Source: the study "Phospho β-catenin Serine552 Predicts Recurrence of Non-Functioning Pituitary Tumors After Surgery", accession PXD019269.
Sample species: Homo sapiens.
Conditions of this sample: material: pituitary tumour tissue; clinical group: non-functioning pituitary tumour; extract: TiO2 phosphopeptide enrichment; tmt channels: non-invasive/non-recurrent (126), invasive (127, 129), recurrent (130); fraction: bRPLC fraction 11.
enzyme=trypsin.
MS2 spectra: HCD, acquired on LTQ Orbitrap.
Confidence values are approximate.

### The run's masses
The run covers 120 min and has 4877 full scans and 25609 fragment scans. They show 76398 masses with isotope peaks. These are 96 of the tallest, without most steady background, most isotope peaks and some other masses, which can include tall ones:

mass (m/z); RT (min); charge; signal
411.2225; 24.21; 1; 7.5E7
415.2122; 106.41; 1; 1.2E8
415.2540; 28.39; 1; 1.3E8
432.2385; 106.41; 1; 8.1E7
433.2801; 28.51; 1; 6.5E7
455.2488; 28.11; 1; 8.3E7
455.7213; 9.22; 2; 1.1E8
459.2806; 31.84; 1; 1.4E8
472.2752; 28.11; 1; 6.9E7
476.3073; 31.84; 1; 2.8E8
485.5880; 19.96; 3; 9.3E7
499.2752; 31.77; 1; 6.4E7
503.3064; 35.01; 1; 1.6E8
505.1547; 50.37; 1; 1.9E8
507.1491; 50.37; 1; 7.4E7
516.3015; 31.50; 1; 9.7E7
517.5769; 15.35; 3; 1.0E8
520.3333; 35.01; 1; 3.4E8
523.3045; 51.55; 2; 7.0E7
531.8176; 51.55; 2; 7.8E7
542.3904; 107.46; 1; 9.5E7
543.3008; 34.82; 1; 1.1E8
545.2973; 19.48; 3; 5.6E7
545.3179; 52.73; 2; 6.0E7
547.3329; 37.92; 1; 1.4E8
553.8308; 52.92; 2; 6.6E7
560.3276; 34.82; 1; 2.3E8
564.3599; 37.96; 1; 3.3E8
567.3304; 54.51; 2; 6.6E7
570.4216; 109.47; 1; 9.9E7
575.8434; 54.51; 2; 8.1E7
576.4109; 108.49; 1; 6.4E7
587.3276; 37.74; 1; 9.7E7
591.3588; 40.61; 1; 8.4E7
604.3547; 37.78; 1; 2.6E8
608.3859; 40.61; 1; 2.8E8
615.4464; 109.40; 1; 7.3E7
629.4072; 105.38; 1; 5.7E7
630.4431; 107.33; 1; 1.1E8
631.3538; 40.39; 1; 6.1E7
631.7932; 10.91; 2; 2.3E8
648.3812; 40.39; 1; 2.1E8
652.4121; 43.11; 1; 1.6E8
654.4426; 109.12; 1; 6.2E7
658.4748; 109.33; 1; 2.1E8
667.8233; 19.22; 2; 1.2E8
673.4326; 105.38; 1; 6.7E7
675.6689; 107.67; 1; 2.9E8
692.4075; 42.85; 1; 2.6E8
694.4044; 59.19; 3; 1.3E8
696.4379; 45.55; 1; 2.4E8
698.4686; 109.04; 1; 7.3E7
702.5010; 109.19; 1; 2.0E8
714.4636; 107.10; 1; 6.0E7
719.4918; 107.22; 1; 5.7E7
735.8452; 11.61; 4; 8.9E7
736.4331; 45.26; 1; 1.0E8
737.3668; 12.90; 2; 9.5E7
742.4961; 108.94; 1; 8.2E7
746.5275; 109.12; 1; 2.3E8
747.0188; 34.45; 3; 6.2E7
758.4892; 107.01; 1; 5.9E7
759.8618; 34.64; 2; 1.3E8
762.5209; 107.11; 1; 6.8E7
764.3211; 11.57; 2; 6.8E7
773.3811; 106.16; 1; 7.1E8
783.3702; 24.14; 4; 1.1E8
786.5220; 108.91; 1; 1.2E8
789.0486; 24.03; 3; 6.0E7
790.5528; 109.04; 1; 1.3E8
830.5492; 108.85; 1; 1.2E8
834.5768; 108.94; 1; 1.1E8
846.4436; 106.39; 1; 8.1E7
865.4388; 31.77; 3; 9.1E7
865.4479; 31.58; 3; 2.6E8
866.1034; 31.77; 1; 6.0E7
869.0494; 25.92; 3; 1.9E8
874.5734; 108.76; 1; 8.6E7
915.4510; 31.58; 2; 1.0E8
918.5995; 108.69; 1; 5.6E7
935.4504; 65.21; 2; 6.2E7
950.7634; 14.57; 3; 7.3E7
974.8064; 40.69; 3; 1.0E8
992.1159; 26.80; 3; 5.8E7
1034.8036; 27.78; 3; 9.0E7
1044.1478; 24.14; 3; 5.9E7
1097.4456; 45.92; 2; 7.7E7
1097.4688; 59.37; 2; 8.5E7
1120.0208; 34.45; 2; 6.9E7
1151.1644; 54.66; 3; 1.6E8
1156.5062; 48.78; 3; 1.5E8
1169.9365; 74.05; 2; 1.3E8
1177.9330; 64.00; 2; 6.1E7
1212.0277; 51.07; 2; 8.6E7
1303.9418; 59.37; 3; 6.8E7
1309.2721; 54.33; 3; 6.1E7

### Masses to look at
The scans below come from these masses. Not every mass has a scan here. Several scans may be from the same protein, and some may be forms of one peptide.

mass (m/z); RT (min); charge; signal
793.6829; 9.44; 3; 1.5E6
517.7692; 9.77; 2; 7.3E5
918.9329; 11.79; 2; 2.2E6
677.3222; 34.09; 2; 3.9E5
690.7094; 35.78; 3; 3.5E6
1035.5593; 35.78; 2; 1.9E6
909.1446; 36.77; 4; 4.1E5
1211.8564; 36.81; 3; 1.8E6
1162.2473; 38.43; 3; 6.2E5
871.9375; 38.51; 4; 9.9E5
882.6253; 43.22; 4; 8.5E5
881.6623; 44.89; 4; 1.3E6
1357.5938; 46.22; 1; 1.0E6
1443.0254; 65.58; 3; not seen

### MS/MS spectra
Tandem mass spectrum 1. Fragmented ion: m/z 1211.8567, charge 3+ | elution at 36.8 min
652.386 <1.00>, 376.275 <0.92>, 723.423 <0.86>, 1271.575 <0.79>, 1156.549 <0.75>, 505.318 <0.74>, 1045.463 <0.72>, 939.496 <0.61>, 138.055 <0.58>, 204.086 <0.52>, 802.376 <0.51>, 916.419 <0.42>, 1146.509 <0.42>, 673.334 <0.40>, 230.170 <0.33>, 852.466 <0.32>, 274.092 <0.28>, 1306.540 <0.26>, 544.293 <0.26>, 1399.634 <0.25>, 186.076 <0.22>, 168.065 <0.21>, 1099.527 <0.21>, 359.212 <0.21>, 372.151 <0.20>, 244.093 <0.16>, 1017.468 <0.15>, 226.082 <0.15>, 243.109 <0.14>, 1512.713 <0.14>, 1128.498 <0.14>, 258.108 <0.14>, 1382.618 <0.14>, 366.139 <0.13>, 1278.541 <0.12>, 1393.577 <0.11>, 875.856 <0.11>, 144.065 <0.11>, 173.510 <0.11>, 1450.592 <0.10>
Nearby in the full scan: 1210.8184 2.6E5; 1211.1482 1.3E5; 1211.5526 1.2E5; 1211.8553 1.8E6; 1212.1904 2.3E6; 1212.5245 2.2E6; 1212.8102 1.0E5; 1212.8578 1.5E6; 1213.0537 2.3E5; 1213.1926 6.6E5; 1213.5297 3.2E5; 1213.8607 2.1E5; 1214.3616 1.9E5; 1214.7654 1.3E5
Suggested sequence: [TMT6plex]-EGQEENETC[Carbamidomethyl]SGGNENQELQDGC[Carbamidomethyl]SEAFEK[TMT6plex], confident
Fragment ions:
ion	m/z
y1 +K[TMT6plex]	376.28
y2 +E	505.32
y3 +F	652.39
y4 +A	723.42
y5 +E	852.47
y6 +S	939.50
y7 +C[Carbamidomethyl]	1099.53
y8 +G	1156.55
y9 +D	1271.58
y10 +Q	1399.63
y11 +L	1512.71
b1 +[TMT6plex]-E	359.21
b3 +GQ	544.29
b4 +E	673.33
b5 +E	802.38
b6 +N	916.42
b7 +E	1045.46
b8 +T	1146.51
b9 +C[Carbamidomethyl]	1306.54
b10 +S	1393.58
b11 +G	1450.59
y10-17	1382.62
b8-18	1128.50
a7	1017.47
a9	1278.54
internal-EN-18	226.08
internal-NQ	243.11
internal-EN	244.09
internal-QE	258.11
internal-ENQ	372.15
cleaved tag	230.17

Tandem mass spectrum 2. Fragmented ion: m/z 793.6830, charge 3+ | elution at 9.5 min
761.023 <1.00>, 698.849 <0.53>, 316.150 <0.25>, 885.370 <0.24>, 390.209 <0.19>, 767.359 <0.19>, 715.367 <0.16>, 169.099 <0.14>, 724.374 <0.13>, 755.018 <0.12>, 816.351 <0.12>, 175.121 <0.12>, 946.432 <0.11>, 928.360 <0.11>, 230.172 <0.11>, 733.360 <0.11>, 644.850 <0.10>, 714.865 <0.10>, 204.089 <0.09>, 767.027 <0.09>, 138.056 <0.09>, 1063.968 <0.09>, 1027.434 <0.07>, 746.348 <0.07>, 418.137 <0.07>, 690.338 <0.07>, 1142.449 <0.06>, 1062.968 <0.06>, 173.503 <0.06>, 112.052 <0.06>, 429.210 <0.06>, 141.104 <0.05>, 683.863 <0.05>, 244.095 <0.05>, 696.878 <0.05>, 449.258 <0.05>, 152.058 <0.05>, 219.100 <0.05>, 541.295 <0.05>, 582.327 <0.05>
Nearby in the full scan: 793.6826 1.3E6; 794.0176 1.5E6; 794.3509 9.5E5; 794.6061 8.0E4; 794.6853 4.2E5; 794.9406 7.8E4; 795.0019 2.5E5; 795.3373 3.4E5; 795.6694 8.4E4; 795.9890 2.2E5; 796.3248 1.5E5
Suggested sequence: [TMT6plex]-SSHC[Carbamidomethyl]DS[Phospho]PPRSQTPQDTNR, fairly confident
Fragment ions:
ion	m/z
y1 +R	175.12
y3 +TN	390.21
y12^2+	698.85
b3 +[TMT6plex]-SSH	541.30
b5 +C[Carbamidomethyl]D	816.35
y12-17^2+	690.34
y13-98^2+	733.36
b6-98	885.37
b15-98^2+	946.43
precursor-98^3+	761.02
internal-QD	244.10
cleaved tag	230.17

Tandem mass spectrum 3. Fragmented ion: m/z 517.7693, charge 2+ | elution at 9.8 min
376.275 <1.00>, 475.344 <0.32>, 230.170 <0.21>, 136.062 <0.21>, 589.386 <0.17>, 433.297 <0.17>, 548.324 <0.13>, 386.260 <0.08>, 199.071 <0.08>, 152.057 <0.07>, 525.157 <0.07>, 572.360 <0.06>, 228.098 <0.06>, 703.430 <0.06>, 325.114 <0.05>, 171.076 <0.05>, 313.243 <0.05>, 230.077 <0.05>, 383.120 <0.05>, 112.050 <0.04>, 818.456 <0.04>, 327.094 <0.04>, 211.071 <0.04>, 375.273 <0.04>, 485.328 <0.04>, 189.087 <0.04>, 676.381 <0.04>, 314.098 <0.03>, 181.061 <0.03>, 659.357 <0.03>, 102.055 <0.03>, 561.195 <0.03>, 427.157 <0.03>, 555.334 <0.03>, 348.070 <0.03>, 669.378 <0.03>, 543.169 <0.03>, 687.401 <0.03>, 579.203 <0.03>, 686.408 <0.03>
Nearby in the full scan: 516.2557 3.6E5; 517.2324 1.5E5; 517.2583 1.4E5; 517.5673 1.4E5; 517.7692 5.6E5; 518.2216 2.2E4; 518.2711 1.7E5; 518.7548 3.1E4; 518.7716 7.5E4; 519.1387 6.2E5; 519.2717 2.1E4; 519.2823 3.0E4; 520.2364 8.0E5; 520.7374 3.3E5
Suggested sequence: ESDNNVK[TMT6plex], confident
Fragment ions:
ion	m/z
y1 +K[TMT6plex]	376.28
y2 +V	475.34
y3 +N	589.39
y4 +N	703.43
y5 +D	818.46
y3-17	572.36
y4-17	686.41
b2-18	199.07
b3-18	314.10
b5-17	543.17
a1	102.06
a2	189.09
internal-DN	230.08
cleaved tag	230.17

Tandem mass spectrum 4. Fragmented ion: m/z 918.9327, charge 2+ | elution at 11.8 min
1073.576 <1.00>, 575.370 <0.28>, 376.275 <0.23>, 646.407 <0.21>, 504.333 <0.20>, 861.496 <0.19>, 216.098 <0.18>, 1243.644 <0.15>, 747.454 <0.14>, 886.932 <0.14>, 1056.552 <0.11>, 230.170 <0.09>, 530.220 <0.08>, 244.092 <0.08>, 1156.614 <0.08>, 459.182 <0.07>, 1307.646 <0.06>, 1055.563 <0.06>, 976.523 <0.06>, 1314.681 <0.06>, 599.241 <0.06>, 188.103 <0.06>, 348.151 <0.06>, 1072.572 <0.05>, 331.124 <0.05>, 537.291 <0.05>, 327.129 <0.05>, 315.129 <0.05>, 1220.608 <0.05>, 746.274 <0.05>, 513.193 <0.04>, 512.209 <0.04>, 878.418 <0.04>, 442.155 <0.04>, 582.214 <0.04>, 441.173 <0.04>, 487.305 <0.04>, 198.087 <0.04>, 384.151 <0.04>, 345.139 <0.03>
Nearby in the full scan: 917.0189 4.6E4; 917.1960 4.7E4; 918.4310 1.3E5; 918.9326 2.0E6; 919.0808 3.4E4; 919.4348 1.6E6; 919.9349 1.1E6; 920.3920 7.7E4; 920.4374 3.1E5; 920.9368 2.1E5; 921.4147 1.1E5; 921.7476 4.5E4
Suggested sequence: NTDQASM[Oxidation]PDNTAAQK[TMT6plex], confident
Fragment ions:
ion	m/z
y1 +K[TMT6plex]	376.28
y2 +Q	504.33
y3 +A	575.37
y4 +A	646.41
y5 +T	747.45
y6 +N	861.50
y7 +D	976.52
y8 +P	1073.58
y8^2+	537.29
y9 +M[Oxidation]	1220.61
y10 +S	1307.65
b2 +NT	216.10
b3 +D	331.12
b4 +Q	459.18
b5 +A	530.22
y2-17	487.31
y8-18	1055.56
y8-17	1056.55
y9-64	1156.61
y10-64	1243.64
y11-64	1314.68
b2-18	198.09
b4-18	441.17
b4-17	442.16
b5-18	512.21
b5-17	513.19
b6-18	599.24
b7-18	746.27
a2	188.10
precursor-64^2+	886.93
internal-DQ	244.09
internal-DQA	315.13
internal-PDN	327.13
internal-TDQ	345.14
cleaved tag	230.17

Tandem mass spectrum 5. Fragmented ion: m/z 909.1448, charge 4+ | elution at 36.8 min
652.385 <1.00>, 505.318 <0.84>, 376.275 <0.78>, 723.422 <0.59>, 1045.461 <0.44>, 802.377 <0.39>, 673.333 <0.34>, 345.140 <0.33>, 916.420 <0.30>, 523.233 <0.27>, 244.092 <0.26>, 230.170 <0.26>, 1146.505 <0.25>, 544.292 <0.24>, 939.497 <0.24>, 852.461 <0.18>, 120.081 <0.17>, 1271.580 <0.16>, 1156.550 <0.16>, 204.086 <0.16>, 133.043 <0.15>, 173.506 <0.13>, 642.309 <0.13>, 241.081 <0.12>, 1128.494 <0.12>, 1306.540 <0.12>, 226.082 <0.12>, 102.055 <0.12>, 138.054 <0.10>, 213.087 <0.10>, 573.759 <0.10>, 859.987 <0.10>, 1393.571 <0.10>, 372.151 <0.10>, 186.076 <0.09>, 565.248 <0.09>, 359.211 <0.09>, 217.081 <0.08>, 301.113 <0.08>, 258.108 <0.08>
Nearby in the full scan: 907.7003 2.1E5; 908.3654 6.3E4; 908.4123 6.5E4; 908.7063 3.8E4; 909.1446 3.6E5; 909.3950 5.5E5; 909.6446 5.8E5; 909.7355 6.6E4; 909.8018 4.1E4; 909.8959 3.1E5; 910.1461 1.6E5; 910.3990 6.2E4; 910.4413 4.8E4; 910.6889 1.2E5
Same neutral mass as scan 1, at another charge and at about the same time. The peaks in common include that scan's y1, y2, y3, y4, y5, y6, y8 and y9.
Suggested sequence: [TMT6plex]-EGQEENETC[Carbamidomethyl]SGGNENQELQDGC[Carbamidomethyl]SEAFEK[TMT6plex], confident
Fragment ions:
ion	m/z
y1 +K[TMT6plex]	376.28
y2 +E	505.32
y3 +F	652.39
y4 +A	723.42
y5 +E	852.46
y6 +S	939.50
y8 +GC[Carbamidomethyl]	1156.55
y9 +D	1271.58
b1 +[TMT6plex]-E	359.21
b3 +GQ	544.29
b4 +E	673.33
b5 +E	802.38
b6 +N	916.42
b7 +E	1045.46
b8 +T	1146.51
b9 +C[Carbamidomethyl]	1306.54
b10 +S	1393.57
b8-18	1128.49
internal-SE	217.08
internal-EN-18	226.08
internal-EN	244.09
internal-QE	258.11
internal-GNE	301.11
internal-NET	345.14
internal-ENQ	372.15
imm E	102.06
imm F	120.08
imm C(cam)	133.04
cleaved tag	230.17

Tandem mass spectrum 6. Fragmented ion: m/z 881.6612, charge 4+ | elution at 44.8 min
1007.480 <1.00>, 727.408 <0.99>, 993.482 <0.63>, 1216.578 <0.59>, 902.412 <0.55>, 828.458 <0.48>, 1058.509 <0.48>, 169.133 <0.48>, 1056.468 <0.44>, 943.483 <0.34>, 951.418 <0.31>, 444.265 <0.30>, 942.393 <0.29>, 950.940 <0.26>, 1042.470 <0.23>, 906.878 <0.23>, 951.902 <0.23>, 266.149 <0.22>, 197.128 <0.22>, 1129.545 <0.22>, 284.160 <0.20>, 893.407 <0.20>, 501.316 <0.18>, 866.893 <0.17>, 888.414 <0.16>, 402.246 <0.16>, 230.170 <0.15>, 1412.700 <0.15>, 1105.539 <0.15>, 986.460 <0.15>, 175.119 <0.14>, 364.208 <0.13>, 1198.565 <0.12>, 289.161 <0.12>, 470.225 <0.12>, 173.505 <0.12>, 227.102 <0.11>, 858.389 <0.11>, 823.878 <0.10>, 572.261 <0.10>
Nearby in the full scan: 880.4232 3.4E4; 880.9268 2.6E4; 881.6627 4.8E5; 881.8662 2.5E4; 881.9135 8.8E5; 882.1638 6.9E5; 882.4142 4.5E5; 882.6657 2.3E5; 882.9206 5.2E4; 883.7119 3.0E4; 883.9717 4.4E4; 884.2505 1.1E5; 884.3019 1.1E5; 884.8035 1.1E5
Suggested sequence: [TMT6plex]-VDGET[Phospho]ASDSESRAESAPLPVSADDTPEVLNR, tentative; alternatively [TMT6plex]-VDGETAS[Phospho]DSESRAESAPLPVSADDTPEVLNR, doubtful; alternatively [TMT6plex]-VDGETASDSESRAES[Phospho]APLPVSADDTPEVLNR, doubtful; alternatively [TMT6plex]-VDGETASDS[Phospho]ESRAESAPLPVSADDTPEVLNR, doubtful
The doubt is over which residue is modified.
Fragment ions for the first candidate:
ion	m/z
y1 +R	175.12
y2 +N	289.16
y3 +L	402.25
y4 +V	501.32
y6 +PE	727.41
y6^2+	364.21
y7 +T	828.46
y8 +D	943.48
y9 +D	1058.51
y10 +A	1129.55
y11 +S	1216.58
y13 +PV	1412.70
b2 +[TMT6plex]-VD	444.27
b18^2+	1056.47
y11-18	1198.57
b8-98	986.46
b15-98^2+	866.89
b15-18^2+	906.88
b16-98^2+	902.41
b16-18^2+	942.39
b17-98^2+	950.94
b18-98^2+	1007.48
b20-98^2+	1105.54
internal-PV-28	169.13
internal-PV	197.13
internal-PE	227.10
internal-PVS-18	266.15
internal-PVS	284.16
internal-PVSAD	470.23
cleaved tag	230.17

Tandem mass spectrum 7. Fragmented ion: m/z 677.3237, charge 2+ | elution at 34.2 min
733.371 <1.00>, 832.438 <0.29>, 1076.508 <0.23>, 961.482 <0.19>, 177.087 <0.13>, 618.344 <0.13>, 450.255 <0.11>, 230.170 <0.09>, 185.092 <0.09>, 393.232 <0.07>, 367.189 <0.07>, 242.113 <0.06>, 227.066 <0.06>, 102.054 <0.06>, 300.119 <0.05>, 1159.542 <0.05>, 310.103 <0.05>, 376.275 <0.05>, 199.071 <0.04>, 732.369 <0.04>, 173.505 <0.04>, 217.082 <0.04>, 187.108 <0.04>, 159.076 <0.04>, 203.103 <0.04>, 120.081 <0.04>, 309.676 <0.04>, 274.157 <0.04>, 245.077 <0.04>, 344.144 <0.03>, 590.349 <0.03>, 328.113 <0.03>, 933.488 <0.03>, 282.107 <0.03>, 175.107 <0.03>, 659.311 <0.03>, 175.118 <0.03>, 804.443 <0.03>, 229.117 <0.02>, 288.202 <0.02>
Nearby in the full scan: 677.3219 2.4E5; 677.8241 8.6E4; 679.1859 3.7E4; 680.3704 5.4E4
Suggested sequence: [TMT6plex]-YGPADVEDTTG, confident
Fragment ions:
ion	m/z
y2 +TG	177.09
b1 +[TMT6plex]-Y	393.23
b2 +G	450.26
b4 +PA	618.34
b5 +D	733.37
b6 +V	832.44
b7 +E	961.48
b8 +D	1076.51
y2-18	159.08
b9-18	1159.54
a4	590.35
a6	804.44
a7	933.49
internal-TT-28	175.11
internal-TT-18	185.09
internal-DT-18	199.07
internal-TT	203.10
internal-DT	217.08
internal-ED-18	227.07
internal-VE	229.12
internal-ED	245.08
internal-DVE	344.14
imm E	102.05
cleaved tag	230.17

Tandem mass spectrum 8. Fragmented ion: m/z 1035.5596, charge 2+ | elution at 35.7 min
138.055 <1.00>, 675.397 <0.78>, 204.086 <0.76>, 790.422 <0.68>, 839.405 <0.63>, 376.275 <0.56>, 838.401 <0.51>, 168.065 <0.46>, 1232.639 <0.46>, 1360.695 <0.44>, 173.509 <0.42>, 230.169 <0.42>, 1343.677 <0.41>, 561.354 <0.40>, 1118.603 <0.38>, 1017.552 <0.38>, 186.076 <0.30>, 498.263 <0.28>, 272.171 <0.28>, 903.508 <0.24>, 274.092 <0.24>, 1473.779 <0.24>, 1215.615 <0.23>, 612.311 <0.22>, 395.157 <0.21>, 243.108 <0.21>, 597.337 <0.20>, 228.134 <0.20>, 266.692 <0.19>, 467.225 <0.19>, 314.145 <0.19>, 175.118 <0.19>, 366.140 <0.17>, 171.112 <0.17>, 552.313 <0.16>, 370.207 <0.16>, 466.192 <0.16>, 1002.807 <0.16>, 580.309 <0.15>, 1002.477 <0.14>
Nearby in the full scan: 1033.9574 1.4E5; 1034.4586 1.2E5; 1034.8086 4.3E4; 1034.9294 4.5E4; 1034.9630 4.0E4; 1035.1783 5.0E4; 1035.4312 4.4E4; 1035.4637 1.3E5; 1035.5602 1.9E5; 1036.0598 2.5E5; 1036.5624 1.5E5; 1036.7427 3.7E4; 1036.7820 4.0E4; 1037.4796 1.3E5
Suggested sequence: VAAQNLIQNTNIDNGQK[TMT6plex], confident
Fragment ions:
ion	m/z
y1 +K[TMT6plex]	376.28
y3 +GQ	561.35
y4 +N	675.40
y5 +D	790.42
y6 +I	903.51
y7 +N	1017.55
y8 +T	1118.60
y9 +N	1232.64
y10 +Q	1360.70
y11 +I	1473.78
b2 +VA	171.11
b4 +AQ	370.21
b6 +NL	597.34
y9-17	1215.62
y10-17	1343.68
b5-17	467.23
b6-17	580.31
internal-NL	228.13
internal-QN	243.11
internal-AQN	314.15
cleaved tag	230.17

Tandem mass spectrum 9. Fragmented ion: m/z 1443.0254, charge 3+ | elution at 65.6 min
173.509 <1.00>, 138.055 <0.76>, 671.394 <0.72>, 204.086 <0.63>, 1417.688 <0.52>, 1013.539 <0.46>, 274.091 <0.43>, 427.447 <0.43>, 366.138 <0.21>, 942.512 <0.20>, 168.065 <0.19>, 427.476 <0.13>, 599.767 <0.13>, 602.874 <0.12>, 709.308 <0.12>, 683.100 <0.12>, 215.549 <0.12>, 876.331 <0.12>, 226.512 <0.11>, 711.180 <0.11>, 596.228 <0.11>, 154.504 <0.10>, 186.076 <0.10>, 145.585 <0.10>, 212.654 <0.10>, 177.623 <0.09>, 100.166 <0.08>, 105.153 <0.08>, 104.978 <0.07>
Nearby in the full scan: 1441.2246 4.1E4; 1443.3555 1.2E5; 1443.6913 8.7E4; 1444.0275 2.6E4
Suggested sequence: [TMT6plex]-AEQLPSSAPQGSQQEQGEEESLPSSVPELQQLLC[Carbamidomethyl]C[Carbamidomethyl]TR, tentative
Fragment ions:
ion	m/z
y4	596.23
y5 +L	709.31
y11	1417.69
b4	671.39
b7 +PSS	942.51
b8 +A	1013.54

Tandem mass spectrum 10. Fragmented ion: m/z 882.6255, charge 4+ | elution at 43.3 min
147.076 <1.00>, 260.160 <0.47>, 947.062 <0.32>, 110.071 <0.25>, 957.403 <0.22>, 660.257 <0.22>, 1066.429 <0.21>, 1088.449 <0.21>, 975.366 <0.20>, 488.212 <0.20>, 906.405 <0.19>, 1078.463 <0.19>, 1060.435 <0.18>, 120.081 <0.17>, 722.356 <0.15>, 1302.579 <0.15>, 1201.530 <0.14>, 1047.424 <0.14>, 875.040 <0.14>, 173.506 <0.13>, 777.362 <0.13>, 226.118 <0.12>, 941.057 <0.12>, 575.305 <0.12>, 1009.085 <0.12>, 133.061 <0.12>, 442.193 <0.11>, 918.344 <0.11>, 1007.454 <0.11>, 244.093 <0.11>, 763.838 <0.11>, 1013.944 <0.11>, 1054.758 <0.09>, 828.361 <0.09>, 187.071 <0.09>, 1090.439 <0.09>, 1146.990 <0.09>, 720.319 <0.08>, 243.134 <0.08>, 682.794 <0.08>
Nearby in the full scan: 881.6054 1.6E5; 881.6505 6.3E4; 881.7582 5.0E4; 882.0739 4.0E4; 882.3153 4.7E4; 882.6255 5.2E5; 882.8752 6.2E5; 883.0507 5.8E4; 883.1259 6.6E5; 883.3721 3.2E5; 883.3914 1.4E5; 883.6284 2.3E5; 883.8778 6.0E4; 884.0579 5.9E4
Suggested sequence: TRDDGDEEGLLTHSEEELEHSQDTDADDGALQ, confident
Fragment ions:
ion	m/z
y1 +Q	147.08
y2 +L	260.16
b4	488.21
b6 +GD	660.26
b8 +EE	918.34
b9 +G	975.37
b10 +L	1088.45
b11 +L	1201.53
b12 +T	1302.58
b13^2+ +H	720.32
b14^2+ +S	763.84
b15^2+ +E	828.36
b17^2+ +EE	957.40
b18^2+ +L	1013.94
b19^2+ +E	1078.46
b20^2+ +H	1146.99
b23^3+ +SQD	875.04
b25^3+ +TD	947.06
b27^3+ +AD	1009.09
b28^3+ +D	1047.42
b29^3+ +G	1066.43
y2-17	243.13
internal-EG	187.07
internal-QD	244.09
imm H	110.07

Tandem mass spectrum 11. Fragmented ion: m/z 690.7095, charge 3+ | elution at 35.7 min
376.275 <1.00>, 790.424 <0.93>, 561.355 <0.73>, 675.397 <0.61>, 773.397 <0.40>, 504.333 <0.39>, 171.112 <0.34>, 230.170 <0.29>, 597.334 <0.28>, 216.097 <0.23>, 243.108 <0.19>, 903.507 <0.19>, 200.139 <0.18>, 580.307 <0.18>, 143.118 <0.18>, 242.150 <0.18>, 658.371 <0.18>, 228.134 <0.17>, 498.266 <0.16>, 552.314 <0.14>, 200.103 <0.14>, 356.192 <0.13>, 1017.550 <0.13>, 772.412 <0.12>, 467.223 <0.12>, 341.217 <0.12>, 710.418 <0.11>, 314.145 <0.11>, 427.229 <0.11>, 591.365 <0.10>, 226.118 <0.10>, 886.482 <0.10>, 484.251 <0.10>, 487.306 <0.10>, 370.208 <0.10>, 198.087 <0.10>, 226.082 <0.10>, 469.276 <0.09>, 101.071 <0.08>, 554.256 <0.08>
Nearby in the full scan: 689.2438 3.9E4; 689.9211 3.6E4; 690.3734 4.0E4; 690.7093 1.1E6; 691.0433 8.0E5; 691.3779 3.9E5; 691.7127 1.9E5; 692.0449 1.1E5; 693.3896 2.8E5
Same neutral mass as scan 8, at another charge and at about the same time. The peaks in common include scan 8's b4, b6, y1, y3, y4, y5, y6 and y7.
Suggested sequence: VAAQNLIQNTNIDNGQK[TMT6plex], confident
Fragment ions:
ion	m/z
y1 +K[TMT6plex]	376.28
y2 +Q	504.33
y3 +G	561.36
y4 +N	675.40
y5 +D	790.42
y6 +I	903.51
y7 +N	1017.55
b2 +VA	171.11
b3 +A	242.15
b4 +Q	370.21
b5 +N	484.25
b6 +L	597.33
b7 +I	710.42
y2-17	487.31
y4-17	658.37
y5-18	772.41
y5-17	773.40
y6-17	886.48
b5-17	467.22
b6-17	580.31
a2	143.12
internal-NT-18	198.09
internal-AQ	200.10
internal-NL-28	200.14
internal-NT	216.10
internal-NL	228.13
internal-QN	243.11
internal-AQN	314.15
internal-NLI	341.22
internal-QNL	356.19
internal-AQNL	427.23
internal-QNLI	469.28
imm Q	101.07
cleaved tag	230.17

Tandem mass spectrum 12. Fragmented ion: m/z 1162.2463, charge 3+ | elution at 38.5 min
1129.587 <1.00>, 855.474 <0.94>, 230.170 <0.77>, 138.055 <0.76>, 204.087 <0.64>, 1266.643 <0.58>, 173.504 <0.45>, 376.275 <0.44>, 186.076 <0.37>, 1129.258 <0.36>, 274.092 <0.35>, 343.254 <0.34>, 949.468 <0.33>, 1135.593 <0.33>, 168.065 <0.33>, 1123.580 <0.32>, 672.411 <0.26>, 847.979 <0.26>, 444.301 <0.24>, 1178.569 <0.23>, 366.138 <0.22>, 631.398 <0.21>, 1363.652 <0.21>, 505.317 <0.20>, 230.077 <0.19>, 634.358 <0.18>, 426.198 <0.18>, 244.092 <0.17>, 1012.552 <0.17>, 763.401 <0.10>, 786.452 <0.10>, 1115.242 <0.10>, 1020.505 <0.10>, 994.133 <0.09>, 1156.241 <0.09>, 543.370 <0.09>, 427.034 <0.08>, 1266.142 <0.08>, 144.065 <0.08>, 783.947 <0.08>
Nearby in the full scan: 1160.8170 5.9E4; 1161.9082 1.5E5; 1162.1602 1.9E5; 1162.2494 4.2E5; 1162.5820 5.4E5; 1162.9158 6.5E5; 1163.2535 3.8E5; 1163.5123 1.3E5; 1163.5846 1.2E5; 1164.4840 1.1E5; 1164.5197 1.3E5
Suggested sequence: [TMT6plex]-LTVENS[Phospho]PK[TMT6plex]QEAGISEGQGTAGEEEEK[TMT6plex], confident
Fragment ions:
ion	m/z
y1 +K[TMT6plex]	376.28
y2 +E	505.32
y3 +E	634.36
y4 +E	763.40
y6 +GE	949.47
y7 +A	1020.51
y9 +GT	1178.57
y11 +GQ	1363.65
y20^2+	1266.64
b1 +[TMT6plex]-L	343.25
b2 +T	444.30
b3 +V	543.37
b4 +E	672.41
b5 +N	786.45
b6-98	855.47
b10-98^2+	783.95
b12-98^2+	847.98
b15-98^2+	1012.55
precursor-98^3+	1129.59
precursor-18^3+	1156.24
internal-EN	244.09
cleaved tag	230.17

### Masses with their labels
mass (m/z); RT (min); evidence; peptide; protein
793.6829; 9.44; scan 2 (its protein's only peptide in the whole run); [TMT6plex]-SSHC[Carbamidomethyl]DS[Phospho]PPRSQTPQDTNR; BNIP3 (rests on one peptide)
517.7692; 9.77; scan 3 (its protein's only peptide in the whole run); ESDNNVK[TMT6plex]; COPB1 (rests on one peptide)
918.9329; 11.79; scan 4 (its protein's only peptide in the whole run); NTDQASM[Oxidation]PDNTAAQK[TMT6plex]; MYH11 (or a close relative) (rests on one peptide)
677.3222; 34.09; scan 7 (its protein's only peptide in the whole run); [TMT6plex]-YGPADVEDTTG; EEF1B2 (rests on one peptide)
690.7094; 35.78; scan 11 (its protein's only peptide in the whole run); VAAQNLIQNTNIDNGQK[TMT6plex]; MED29 (rests on one peptide)
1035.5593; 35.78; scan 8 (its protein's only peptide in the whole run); VAAQNLIQNTNIDNGQK[TMT6plex]; MED29 (rests on one peptide)
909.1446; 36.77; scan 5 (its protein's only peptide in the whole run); [TMT6plex]-EGQEENETC[Carbamidomethyl]SGGNENQELQDGC[Carbamidomethyl]SEAFEK[TMT6plex]; EFL1 (rests on one peptide)
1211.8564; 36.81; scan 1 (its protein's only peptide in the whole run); [TMT6plex]-EGQEENETC[Carbamidomethyl]SGGNENQELQDGC[Carbamidomethyl]SEAFEK[TMT6plex]; EFL1 (rests on one peptide)
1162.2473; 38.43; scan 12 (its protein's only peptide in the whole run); [TMT6plex]-LTVENS[Phospho]PK[TMT6plex]QEAGISEGQGTAGEEEEK[TMT6plex]; DENR (rests on one peptide)
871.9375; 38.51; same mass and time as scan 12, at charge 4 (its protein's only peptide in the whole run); [TMT6plex]-LTVENS[Phospho]PK[TMT6plex]QEAGISEGQGTAGEEEEK[TMT6plex]; DENR (rests on one peptide)
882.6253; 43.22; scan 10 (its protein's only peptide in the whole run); TRDDGDEEGLLTHSEEELEHSQDTDADDGALQ; RALY (rests on one peptide)
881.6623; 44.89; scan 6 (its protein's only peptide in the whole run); [TMT6plex]-VDGET[Phospho]ASDSESRAESAPLPVSADDTPEVLNR (site uncertain); CDS2 (rests on one peptide)
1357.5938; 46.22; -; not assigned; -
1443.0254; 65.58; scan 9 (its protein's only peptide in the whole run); [TMT6plex]-AEQLPSSAPQGSQQEQGEEESLPSSVPELQQLLC[Carbamidomethyl]C[Carbamidomethyl]TR (uncertain); RABEP2, if the peptide is right (rests on one peptide)